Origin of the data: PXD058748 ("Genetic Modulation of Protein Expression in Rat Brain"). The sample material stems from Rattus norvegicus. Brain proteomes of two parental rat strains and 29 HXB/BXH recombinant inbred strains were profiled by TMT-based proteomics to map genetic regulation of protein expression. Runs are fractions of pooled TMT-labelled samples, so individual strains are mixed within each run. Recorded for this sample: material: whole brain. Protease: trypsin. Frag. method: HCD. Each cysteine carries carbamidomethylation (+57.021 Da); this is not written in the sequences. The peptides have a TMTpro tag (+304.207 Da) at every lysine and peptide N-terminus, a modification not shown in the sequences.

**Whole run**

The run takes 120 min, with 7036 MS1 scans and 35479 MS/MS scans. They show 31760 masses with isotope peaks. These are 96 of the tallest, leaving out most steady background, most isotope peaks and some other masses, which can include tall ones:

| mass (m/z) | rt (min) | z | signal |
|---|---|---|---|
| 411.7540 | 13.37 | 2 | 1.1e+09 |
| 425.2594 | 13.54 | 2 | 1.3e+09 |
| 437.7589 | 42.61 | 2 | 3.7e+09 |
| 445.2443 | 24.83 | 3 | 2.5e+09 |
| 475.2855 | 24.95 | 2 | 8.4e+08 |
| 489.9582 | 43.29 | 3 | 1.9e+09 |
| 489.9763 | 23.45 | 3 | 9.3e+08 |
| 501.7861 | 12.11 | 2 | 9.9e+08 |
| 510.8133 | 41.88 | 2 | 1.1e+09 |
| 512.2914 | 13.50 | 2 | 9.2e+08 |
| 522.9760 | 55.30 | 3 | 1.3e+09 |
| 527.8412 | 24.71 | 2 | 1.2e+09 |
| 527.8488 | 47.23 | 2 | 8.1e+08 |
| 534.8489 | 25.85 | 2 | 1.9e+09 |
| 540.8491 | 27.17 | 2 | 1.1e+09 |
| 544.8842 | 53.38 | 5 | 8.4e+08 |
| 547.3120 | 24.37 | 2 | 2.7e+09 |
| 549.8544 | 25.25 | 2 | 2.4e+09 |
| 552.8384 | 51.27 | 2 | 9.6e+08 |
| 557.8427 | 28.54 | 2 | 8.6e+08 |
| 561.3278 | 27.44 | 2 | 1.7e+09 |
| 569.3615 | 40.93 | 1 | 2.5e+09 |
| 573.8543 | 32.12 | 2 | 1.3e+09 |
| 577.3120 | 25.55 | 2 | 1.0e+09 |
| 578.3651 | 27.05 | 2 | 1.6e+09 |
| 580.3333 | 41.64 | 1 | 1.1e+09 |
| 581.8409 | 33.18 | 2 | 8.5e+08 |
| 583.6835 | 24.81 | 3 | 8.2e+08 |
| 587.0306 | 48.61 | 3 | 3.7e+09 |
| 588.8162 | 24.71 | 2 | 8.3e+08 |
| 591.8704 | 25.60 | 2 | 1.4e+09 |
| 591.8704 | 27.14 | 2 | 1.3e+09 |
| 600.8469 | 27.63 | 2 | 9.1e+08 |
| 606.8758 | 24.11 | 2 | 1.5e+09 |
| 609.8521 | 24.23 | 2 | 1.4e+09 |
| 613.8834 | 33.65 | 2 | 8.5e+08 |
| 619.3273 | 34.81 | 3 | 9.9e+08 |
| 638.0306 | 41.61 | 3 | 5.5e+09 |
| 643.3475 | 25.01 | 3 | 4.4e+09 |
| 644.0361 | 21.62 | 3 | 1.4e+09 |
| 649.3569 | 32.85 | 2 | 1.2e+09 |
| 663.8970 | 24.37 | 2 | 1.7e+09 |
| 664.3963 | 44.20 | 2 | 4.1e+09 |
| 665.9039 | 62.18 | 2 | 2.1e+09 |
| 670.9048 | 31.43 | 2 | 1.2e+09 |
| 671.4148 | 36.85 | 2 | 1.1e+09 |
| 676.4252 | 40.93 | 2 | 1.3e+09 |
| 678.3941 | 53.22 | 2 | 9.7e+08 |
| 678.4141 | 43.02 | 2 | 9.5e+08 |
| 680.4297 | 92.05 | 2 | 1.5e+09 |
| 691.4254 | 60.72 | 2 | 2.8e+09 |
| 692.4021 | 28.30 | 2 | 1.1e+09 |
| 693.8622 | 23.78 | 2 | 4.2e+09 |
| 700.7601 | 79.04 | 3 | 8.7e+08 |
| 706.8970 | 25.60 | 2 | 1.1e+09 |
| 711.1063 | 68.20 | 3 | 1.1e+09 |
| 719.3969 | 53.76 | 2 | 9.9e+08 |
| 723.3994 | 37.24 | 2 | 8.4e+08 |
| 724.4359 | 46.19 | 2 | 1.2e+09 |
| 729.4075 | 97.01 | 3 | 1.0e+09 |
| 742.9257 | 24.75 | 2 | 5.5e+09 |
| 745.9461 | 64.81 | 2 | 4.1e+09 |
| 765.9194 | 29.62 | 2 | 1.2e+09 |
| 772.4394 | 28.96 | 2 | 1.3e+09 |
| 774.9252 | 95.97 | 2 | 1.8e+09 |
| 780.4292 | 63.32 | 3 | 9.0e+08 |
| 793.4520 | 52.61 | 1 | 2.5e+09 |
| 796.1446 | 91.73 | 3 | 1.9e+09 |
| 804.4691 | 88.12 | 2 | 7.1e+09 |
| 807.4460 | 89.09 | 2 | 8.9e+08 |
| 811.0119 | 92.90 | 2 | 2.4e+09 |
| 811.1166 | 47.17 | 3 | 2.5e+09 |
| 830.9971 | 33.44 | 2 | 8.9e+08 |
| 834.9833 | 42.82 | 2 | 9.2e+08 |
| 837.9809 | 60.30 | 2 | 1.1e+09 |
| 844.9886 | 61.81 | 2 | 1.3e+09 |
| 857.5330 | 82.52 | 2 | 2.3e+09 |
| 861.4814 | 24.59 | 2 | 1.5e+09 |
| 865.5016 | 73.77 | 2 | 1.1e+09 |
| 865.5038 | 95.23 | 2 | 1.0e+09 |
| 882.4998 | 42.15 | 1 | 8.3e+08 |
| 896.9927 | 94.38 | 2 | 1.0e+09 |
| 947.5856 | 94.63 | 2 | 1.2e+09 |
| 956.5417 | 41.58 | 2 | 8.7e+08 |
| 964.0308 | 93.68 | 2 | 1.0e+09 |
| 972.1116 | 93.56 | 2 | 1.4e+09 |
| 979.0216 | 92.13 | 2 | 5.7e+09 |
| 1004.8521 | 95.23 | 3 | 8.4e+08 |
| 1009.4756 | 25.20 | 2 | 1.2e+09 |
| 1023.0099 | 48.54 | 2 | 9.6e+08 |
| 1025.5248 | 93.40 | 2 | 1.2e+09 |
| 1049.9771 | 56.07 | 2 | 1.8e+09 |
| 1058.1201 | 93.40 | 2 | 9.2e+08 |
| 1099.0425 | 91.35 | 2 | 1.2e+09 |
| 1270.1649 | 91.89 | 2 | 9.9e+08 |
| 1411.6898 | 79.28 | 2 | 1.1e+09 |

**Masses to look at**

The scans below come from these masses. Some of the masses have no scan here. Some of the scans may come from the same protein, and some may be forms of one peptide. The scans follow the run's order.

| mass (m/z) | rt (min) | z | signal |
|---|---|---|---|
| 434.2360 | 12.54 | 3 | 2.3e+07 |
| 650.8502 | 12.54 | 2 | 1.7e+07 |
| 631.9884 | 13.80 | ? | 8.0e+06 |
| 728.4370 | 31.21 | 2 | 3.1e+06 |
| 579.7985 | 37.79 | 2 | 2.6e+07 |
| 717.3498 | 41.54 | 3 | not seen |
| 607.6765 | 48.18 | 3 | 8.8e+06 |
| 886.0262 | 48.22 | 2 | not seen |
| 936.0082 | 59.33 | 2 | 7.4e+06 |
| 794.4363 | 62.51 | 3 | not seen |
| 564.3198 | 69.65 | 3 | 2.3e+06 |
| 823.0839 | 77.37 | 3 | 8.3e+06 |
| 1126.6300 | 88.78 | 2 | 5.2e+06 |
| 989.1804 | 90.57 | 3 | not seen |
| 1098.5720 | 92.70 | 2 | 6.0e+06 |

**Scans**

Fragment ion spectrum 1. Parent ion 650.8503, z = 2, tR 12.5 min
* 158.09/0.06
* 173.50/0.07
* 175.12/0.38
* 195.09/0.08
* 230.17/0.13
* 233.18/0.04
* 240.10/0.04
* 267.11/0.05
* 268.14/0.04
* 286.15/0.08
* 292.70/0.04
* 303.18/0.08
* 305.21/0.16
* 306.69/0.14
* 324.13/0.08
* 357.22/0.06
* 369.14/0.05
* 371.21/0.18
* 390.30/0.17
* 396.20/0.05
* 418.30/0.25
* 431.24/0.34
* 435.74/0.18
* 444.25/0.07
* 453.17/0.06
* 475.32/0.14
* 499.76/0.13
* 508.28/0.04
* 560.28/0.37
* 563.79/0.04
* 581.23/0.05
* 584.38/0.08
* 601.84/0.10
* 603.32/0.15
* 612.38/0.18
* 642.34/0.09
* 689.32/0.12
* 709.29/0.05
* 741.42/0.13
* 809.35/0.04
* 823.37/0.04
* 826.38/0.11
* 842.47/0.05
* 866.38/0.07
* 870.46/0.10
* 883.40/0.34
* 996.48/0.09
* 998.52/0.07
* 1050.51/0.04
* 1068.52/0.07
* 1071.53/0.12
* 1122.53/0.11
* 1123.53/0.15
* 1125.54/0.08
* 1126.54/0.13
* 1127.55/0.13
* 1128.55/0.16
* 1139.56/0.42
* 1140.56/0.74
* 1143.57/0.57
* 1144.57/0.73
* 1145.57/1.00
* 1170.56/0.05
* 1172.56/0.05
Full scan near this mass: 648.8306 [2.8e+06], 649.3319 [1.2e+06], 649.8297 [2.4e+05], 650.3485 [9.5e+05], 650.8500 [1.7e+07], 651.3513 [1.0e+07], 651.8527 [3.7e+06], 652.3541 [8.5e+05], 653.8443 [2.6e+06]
Fragment matches:
175.12 y1
303.18 y2
431.24 y3
560.28 y4
689.32 y5
826.38 y6
883.40 y7
418.30 b1
475.32 b2
612.38 b3
741.42 b4
371.21 b4²⁺
870.46 b5
435.74 b5²⁺
998.52 b6
499.76 b6²⁺
563.79 b7²⁺
158.09 y1-NH3
286.15 y2-NH3
809.35 y6-NH3
866.38 y7-NH3
390.30 a1
584.38 a3
842.47 a5
642.34 precursor-NH3²⁺
324.13 int GHE
453.17 int GHEE
305.21 intact tag
Proposed peptide: LGHEEQQR 99%

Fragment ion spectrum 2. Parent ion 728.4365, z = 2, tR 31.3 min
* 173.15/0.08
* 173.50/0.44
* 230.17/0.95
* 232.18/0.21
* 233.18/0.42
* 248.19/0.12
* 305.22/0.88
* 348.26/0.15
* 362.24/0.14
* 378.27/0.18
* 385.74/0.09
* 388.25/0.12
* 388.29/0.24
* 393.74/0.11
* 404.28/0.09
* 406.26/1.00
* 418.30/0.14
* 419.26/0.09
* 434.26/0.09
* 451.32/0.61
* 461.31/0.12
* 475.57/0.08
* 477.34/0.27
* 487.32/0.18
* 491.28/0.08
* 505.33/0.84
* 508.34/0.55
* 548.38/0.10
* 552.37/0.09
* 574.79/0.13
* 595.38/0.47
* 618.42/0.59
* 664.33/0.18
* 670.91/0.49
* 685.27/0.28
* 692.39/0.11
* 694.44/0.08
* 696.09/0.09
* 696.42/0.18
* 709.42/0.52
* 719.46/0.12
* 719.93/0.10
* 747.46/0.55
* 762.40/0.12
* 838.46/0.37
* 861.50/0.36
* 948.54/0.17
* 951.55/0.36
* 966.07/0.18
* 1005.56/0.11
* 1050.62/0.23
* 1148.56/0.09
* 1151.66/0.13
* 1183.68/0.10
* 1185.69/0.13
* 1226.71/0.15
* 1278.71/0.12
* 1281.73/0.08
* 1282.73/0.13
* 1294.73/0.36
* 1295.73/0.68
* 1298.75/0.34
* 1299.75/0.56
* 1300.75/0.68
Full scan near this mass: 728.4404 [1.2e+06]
Fragment matches:
451.32 y1
508.34 y2
595.38 y3
709.42 y4
838.46 y5
951.55 y6
1050.62 y7
406.26 b1
505.33 b2
618.42 b3
747.46 b4
861.50 b5
948.54 b6
1005.56 b7
692.39 y4-NH3
487.32 b2-H2O
378.27 a1
477.34 a2
719.46 a4
719.93 precursor-NH3²⁺
305.22 intact tag
Proposed peptide: TVLENSGK 99%

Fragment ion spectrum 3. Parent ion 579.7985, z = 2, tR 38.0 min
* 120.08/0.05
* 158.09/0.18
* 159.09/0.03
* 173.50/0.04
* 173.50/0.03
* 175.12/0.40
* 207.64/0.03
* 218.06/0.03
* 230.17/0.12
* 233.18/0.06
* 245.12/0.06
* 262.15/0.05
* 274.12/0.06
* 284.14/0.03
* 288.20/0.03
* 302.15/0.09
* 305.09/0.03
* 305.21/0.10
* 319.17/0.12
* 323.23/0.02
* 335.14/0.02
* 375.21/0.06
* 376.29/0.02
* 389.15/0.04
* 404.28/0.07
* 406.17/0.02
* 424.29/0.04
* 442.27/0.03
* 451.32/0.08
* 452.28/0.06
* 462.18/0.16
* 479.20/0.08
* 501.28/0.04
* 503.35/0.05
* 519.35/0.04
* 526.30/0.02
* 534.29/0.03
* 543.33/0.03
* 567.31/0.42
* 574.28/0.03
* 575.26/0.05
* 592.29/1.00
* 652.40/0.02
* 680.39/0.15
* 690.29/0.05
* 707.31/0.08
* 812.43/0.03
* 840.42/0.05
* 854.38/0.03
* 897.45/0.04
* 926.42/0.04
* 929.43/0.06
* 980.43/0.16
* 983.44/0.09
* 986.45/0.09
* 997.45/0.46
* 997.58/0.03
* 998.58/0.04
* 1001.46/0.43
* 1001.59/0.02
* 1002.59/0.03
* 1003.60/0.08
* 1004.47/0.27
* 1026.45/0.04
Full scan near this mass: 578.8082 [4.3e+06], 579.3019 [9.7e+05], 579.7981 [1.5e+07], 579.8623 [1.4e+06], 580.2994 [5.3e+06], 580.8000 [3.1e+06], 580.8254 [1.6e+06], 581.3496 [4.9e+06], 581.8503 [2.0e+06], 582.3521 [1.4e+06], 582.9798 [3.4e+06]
Fragment matches:
175.12 y1
262.15 y2
319.17 y3
479.20 y4
592.29 y5
707.31 y6
452.28 b1
567.31 b2
680.39 b3
840.42 b4
897.45 b5
158.09 y1-NH3
245.12 y2-NH3
302.15 y3-NH3
462.18 y4-NH3
574.28 y5-H2O
575.26 y5-NH3
690.29 y6-NH3
424.29 a1
652.40 a3
812.43 a4
218.06 int CG
274.12 int LC
305.09 int CGS
389.15 int DLC
120.08 imm(F)
305.21 intact tag
Proposed peptide: FDLCGSR 99%

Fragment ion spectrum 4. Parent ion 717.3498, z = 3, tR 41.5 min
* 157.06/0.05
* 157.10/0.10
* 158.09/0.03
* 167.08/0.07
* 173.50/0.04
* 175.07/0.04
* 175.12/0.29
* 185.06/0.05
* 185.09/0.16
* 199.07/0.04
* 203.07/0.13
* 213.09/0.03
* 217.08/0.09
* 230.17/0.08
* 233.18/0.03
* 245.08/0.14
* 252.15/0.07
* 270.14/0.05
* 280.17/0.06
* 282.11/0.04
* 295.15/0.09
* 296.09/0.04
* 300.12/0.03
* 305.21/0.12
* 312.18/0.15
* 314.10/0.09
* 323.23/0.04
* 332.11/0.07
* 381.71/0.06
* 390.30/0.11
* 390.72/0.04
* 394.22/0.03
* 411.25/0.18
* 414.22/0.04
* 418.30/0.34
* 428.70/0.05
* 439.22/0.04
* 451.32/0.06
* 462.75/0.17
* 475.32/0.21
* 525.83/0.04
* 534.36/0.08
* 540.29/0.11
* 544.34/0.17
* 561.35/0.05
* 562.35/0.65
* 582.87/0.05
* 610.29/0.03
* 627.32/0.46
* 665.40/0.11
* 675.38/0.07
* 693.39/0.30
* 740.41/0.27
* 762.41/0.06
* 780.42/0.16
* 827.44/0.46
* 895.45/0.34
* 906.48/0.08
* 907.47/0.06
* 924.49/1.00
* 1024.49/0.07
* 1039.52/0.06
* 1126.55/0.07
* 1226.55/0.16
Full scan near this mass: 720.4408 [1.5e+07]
Fragment matches:
175.12 y1
312.18 y2
411.25 y3
540.29 y4
627.32 y5
740.41 y6
827.44 y7
414.22 y7²⁺
924.49 y8
462.75 y8²⁺
1039.52 y9
1126.55 y10
418.30 b1
475.32 b2
562.35 b3
693.39 b4
780.42 b5
895.45 b6
1024.49 b7
1226.55 b9
158.09 y1-NH3
295.15 y2-NH3
394.22 y3-NH3
610.29 y5-NH3
906.48 y8-H2O
907.47 y8-NH3
544.34 b3-H2O
675.38 b4-H2O
762.41 b5-H2O
390.30 a1
534.36 a3
665.40 a4
157.10 int PS-CO
167.08 int PS-H2O
175.07 int SD-CO
185.06 int SD-H2O
185.09 int PS
199.07 int ES-H2O
203.07 int SD
213.09 int DP
217.08 int ES
245.08 int DE
282.11 int SDP-H2O
300.12 int SDP
314.10 int SDE-H2O
332.11 int SDE
305.21 intact tag
Proposed peptide: IGSMSDESDPSLSEVHR 99%

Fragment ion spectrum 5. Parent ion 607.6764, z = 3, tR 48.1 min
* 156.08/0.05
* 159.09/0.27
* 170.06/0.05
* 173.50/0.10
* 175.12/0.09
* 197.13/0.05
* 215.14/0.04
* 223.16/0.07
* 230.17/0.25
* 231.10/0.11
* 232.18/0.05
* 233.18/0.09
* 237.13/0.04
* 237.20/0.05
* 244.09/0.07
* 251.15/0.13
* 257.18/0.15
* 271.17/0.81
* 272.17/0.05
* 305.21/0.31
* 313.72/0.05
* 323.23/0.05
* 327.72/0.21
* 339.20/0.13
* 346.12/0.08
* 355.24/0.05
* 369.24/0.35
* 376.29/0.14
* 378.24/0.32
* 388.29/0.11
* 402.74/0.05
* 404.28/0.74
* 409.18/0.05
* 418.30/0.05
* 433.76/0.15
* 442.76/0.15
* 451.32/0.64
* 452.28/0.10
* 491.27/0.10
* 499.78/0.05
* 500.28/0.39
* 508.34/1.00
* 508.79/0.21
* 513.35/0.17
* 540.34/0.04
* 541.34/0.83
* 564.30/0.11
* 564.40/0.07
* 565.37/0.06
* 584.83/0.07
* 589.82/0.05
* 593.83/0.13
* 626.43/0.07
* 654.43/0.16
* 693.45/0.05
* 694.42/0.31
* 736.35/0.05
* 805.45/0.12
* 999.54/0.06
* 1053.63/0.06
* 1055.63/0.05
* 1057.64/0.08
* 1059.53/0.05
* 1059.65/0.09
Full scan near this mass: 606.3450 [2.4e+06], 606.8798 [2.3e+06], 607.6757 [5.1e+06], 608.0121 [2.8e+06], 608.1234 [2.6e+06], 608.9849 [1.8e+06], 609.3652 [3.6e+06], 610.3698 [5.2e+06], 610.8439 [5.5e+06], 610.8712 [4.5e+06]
Fragment matches:
451.32 y1
508.34 y2
694.42 y3
404.28 b1
541.34 b2
271.17 b2²⁺
654.43 b3
327.72 b3²⁺
378.24 b4²⁺
442.76 b5²⁺
999.54 b6
500.28 b6²⁺
564.30 b7²⁺
339.20 y3-NH3²⁺
805.45 y4-NH3
369.24 b4-H2O²⁺
433.76 b5-H2O²⁺
491.27 b6-H2O²⁺
376.29 a1
513.35 a2
626.43 a3
197.13 int LT-H2O
215.14 int LT
223.16 int HL-CO
231.10 int TE
244.09 int DQ
251.15 int HL
346.12 int TED
159.09 imm(W)
305.21 intact tag
Proposed peptide: VHLTEDQWGK 99%

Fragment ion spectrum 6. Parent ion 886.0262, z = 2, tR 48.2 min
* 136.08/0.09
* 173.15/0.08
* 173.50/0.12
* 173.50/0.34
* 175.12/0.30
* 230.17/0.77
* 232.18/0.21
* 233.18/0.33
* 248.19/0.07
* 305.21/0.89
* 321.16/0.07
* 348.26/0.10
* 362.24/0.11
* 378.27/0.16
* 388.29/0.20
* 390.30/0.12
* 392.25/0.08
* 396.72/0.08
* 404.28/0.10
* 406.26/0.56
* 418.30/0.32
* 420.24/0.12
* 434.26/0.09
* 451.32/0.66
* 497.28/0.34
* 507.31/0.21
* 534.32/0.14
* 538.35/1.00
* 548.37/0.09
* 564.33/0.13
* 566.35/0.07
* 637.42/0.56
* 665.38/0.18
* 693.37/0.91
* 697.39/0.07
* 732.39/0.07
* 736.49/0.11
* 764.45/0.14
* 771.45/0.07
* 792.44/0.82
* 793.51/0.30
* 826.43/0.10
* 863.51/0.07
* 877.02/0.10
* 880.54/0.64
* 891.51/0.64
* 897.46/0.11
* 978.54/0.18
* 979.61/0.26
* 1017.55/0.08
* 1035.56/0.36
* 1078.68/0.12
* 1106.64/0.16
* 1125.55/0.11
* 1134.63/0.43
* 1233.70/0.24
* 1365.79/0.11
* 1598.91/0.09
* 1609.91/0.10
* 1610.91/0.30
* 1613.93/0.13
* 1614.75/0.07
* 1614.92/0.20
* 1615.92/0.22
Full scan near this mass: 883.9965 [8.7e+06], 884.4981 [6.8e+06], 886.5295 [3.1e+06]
Fragment matches:
451.32 y1
538.35 y2
637.42 y3
736.49 y4
793.51 y5
880.54 y6
979.61 y7
1078.68 y8
1365.79 y11
406.26 b1
507.31 b2
564.33 b3
693.37 b4
792.44 b5
891.51 b6
978.54 b7
1035.56 b8
1134.63 b9
1233.70 b10
863.51 y6-NH3
1017.55 b8-H2O
378.27 a1
665.38 a4
764.45 a5
1106.64 a9
877.02 precursor-H2O²⁺
305.21 intact tag
Proposed peptide: TTGEVVSGVVSK 99%

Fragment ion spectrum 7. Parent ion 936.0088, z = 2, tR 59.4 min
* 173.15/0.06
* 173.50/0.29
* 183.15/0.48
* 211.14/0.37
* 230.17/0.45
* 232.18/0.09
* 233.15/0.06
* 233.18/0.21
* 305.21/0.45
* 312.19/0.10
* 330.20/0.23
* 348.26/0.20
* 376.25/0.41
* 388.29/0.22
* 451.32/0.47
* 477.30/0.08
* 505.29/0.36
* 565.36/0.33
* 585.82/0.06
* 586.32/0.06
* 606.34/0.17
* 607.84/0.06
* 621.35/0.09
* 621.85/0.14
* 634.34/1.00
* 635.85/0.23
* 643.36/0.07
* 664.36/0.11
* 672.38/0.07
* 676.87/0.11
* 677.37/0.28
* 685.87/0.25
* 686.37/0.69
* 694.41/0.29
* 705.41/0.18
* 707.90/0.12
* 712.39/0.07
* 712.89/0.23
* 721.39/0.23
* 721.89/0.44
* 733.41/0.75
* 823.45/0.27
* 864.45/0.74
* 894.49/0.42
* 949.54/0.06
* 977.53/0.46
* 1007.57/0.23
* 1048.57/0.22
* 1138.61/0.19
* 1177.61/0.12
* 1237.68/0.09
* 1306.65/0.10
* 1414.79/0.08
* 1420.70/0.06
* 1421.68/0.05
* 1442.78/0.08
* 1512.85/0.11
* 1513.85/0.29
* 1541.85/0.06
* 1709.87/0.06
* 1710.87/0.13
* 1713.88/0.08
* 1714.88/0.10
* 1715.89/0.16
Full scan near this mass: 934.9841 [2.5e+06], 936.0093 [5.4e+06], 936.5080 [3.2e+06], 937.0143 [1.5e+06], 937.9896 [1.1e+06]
Fragment matches:
451.32 y1
565.36 y2
694.41 y3
823.45 y4
894.49 y5
1007.57 y6
1138.61 y7
1237.68 y8
376.25 b1
505.29 b2
634.34 b3
733.41 b4
864.45 b5
977.53 b6
1048.57 b7
1177.61 b8
1306.65 b9
1420.70 b10
348.26 a1
477.30 a2
606.34 a3
705.41 a4
949.54 a6
305.21 intact tag
Proposed peptide: AEEVMLAEENK 99%

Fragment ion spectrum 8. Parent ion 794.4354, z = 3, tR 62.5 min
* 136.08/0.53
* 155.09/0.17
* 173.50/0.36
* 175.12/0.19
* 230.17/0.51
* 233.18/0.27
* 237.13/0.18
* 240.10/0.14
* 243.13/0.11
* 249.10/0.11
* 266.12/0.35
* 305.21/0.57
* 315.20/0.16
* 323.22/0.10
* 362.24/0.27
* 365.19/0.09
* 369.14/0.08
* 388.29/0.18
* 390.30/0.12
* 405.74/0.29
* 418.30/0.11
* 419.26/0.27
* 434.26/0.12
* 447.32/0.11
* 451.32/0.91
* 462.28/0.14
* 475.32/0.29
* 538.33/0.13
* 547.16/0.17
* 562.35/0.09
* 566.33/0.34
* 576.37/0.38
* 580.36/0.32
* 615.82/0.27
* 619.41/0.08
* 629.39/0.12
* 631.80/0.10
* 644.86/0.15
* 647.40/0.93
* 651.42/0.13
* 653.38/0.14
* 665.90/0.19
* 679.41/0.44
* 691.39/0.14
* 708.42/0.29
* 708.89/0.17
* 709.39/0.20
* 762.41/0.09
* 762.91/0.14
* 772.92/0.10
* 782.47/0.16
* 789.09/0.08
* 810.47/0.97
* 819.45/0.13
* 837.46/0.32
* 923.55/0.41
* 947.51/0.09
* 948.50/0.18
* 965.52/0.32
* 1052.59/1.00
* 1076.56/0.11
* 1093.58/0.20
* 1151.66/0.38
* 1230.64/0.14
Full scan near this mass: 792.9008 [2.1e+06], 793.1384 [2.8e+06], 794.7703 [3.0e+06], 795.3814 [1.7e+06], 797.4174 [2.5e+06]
Fragment matches:
451.32 y1
580.36 y2
708.42 y3
837.46 y4
965.52 y5
1093.58 y6
1230.64 y7
615.82 y7²⁺
362.24 b1
475.32 b2
576.37 b3
647.40 b4
810.47 b5
923.55 b6
1052.59 b7
1151.66 b8
644.86 b9²⁺
708.89 b10²⁺
772.92 b11²⁺
562.35 y2-H2O
691.39 y3-NH3
819.45 y4-H2O
947.51 y5-H2O
948.50 y5-NH3
1076.56 y6-NH3
629.39 b4-H2O
447.32 a2
619.41 a4
782.47 a5
237.13 int VH
243.13 int LE
266.12 int HQ
365.19 int VHQ
136.08 imm(Y)
305.21 intact tag
709.39 b10²⁺ iso1
Proposed peptide: GLTAYLEVHQQEQEK 99%

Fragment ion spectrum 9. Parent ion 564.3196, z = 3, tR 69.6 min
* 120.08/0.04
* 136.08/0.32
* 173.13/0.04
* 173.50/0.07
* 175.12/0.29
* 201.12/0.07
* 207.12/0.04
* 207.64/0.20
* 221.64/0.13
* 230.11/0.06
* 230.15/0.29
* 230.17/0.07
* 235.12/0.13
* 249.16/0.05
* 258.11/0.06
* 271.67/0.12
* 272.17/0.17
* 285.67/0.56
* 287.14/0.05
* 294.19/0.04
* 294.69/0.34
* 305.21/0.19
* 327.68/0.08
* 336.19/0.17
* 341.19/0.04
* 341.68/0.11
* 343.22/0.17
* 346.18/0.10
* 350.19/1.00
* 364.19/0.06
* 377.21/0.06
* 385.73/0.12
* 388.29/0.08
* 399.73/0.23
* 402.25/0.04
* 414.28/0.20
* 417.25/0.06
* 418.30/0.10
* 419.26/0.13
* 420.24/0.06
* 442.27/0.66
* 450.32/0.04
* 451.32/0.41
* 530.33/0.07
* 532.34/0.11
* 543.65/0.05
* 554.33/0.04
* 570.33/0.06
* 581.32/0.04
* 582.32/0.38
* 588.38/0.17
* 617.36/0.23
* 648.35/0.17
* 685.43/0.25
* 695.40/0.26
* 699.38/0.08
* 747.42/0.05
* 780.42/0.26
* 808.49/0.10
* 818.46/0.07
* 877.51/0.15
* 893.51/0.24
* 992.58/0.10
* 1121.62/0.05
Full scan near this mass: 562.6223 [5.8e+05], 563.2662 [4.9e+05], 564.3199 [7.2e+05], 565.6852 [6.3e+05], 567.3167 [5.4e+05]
Fragment matches:
175.12 y1
417.25 y3
530.33 y4
617.36 y5
780.42 y6
893.51 y7
992.58 y8
1121.62 y9
442.27 b1
221.64 b1²⁺
570.33 b2
285.67 b2²⁺
699.38 b3
350.19 b3²⁺
399.73 b4²⁺
581.32 b7²⁺
287.14 y2-NH3
341.19 b3-H2O²⁺
341.68 b3-NH3²⁺
414.28 a1
173.13 int SL-CO
201.12 int SL
230.11 int QE-CO
258.11 int QE
346.18 int LYS-H2O
364.19 int LYS
136.08 imm(Y)
305.21 intact tag
Proposed peptide: HQEVLYSLLER 99%

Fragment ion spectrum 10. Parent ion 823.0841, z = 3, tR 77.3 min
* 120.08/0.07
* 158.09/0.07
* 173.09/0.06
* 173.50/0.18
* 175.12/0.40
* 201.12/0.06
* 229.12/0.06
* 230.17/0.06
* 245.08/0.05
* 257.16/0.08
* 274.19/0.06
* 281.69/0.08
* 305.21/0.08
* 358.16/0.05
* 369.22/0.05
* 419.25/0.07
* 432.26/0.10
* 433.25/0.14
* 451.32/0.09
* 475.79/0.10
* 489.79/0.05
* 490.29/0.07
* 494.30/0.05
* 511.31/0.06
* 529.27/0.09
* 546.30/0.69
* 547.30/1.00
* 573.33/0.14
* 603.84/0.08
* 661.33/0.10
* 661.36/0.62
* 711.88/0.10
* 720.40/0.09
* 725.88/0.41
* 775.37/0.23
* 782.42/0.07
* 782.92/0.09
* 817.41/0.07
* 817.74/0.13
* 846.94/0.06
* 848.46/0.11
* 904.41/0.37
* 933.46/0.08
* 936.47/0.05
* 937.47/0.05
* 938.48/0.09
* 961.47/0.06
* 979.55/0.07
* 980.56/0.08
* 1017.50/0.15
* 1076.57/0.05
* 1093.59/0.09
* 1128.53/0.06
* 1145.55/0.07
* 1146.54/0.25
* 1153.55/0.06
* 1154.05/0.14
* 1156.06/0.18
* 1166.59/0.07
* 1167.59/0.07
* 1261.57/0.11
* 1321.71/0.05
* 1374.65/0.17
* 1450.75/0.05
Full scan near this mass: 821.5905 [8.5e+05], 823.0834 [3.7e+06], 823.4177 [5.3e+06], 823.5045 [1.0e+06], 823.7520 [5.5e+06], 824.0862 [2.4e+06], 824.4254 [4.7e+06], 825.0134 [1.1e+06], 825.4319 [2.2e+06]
Fragment matches:
175.12 y1
274.19 y2
432.26 y4
546.30 y5
661.33 y6
775.37 y7
904.41 y8
1017.50 y9
1146.54 y10
1261.57 y11
1374.65 y12
369.22 b3²⁺
433.25 b4²⁺
489.79 b5²⁺
1093.59 b6
547.30 b6²⁺
603.84 b7²⁺
1321.71 b8
661.36 b8²⁺
1450.75 b9
725.88 b9²⁺
782.42 b10²⁺
846.94 b11²⁺
961.47 b13²⁺
158.09 y1-NH3
257.16 y2-NH3
529.27 y5-NH3
1128.53 y10-H2O
573.33 b2-NH3
720.40 b3-NH3
848.46 b4-NH3
1076.57 b6-NH3
817.41 precursor-NH3³⁺
201.12 int TV
229.12 int LD
245.08 int DE
358.16 int LDE
120.08 imm(F)
305.21 intact tag
782.92 b10²⁺ iso1
817.74 precursor-NH3³⁺ iso1
Proposed peptide: REFQLDLDEIENDNGTVR 99%

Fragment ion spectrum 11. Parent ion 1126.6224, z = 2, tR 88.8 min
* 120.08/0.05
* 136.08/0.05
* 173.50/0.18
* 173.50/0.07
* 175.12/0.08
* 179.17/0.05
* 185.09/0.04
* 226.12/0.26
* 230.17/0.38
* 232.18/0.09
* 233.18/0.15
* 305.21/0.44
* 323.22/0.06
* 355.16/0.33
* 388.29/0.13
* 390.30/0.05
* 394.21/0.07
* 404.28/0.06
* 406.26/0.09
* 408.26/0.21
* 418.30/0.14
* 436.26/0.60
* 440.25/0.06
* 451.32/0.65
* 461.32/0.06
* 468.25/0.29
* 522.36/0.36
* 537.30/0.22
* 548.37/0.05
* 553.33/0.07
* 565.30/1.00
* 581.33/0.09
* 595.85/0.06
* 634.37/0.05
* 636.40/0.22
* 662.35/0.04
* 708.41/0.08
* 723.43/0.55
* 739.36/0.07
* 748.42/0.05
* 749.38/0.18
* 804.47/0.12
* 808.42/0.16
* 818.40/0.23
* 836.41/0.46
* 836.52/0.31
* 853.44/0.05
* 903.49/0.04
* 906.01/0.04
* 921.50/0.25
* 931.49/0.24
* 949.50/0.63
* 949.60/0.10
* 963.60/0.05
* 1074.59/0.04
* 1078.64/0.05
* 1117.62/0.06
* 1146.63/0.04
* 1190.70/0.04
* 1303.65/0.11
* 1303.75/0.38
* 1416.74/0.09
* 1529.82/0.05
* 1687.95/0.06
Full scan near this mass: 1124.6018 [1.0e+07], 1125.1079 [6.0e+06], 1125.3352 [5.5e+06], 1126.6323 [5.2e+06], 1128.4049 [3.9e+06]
Fragment matches:
451.32 y1
522.36 y2
636.40 y3
723.43 y4
836.52 y5
949.60 y6
1078.64 y7
1303.75 y9
1687.95 y13
436.26 b1
565.30 b2
662.35 b3
749.38 b4
836.41 b5
949.50 b6
1303.65 b9
1416.74 b10
1529.82 b11
818.40 b5-H2O
931.49 b6-H2O
408.26 a1
537.30 a2
808.42 a5
921.50 a6
1117.62 precursor-H2O²⁺
185.09 int PS
226.12 int PQ
355.16 int PQE
468.25 int LPQE
581.33 int PQEII
305.21 intact tag
Proposed peptide: MEPSSLPQEIISNAK 99%

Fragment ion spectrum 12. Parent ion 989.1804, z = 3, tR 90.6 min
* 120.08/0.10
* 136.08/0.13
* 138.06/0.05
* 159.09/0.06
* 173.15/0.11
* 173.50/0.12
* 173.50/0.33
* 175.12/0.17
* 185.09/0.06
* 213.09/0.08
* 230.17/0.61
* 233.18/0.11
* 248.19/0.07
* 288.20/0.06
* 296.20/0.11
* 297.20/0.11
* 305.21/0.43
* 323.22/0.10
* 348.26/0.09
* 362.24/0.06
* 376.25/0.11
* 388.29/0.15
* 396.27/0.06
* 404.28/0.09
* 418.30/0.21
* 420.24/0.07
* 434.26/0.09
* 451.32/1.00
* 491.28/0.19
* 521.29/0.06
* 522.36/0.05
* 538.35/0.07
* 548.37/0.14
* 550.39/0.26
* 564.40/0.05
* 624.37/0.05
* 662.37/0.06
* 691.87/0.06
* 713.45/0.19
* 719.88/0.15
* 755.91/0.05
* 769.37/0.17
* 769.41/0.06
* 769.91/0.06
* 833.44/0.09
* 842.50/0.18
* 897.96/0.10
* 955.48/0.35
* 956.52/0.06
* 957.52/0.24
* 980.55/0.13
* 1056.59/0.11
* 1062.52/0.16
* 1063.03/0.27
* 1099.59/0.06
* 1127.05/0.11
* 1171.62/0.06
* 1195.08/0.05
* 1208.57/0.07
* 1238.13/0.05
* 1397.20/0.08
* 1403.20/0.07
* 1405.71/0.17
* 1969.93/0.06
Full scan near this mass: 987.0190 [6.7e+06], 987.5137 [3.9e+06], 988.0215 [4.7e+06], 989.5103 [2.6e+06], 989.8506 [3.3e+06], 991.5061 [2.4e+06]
Fragment matches:
451.32 y1
550.39 y2
713.45 y3
842.50 y4
957.52 y5
1056.59 y6
1171.62 y7
1238.13 y18²⁺
376.25 b1
491.28 b2
769.37 b4
719.88 b10²⁺
769.41 b11²⁺
833.44 b12²⁺
897.96 b13²⁺
955.48 b14²⁺
1062.52 b16²⁺
1127.05 b17²⁺
1208.57 b18²⁺
348.26 a1
136.08 imm(Y)
305.21 intact tag
769.91 b11²⁺ iso1
1063.03 b16²⁺ iso1
Proposed peptide: ADYDRETLLGVQEDVDEYVK 99%

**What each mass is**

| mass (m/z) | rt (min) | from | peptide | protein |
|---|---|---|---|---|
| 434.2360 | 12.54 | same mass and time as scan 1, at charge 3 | LGHEEQQR | Rcn2 |
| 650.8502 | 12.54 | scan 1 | LGHEEQQR | Rcn2 |
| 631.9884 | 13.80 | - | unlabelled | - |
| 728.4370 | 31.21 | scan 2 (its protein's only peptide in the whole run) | TVLENSGK | Gpcpd1 (rests on one peptide) |
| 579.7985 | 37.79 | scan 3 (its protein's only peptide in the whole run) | FDLCGSR | Kbtbd11 (rests on one peptide) |
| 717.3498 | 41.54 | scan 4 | IGSMSDESDPSLSEVHR | a variant or close relative of Kif21a |
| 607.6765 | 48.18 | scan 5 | VHLTEDQWGK | Trim9 |
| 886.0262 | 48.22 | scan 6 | TTGEVVSGVVSK | Ckap5 |
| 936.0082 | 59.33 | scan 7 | AEEVMLAEENK | Cacna1e |
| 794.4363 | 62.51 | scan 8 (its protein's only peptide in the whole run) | GLTAYLEVHQQEQEK | Ripor1 (rests on one peptide) |
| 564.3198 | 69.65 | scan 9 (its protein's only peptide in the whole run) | HQEVLYSLLER | Mau2 (rests on one peptide) |
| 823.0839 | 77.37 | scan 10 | REFQLDLDEIENDNGTVR | Ckap5 |
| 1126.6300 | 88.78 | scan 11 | MEPSSLPQEIISNAK | Cacna1e |
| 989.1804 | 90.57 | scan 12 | ADYDRETLLGVQEDVDEYVK | Rcn2 |
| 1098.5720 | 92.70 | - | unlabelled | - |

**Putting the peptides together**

- Scans 1 and 12: 2 peptides of Reticulocalbin-2 (Rcn2, Q62703). These scans cover residues 40-67 of its 320 residues.
- Scans 6 and 10: 2 peptides of Cytoskeleton-associated protein 5 (Ckap5, A0A8I6ALB1). These scans cover residues 85-96 and 1490-1507 of its 2040 residues.
- Scans 7 and 11: 2 peptides of Voltage-dependent R-type calcium channel subunit alpha (Cacna1e, A0ABK0L5J5). These scans cover residues 537-547 and 2031-2045 of its 2442 residues.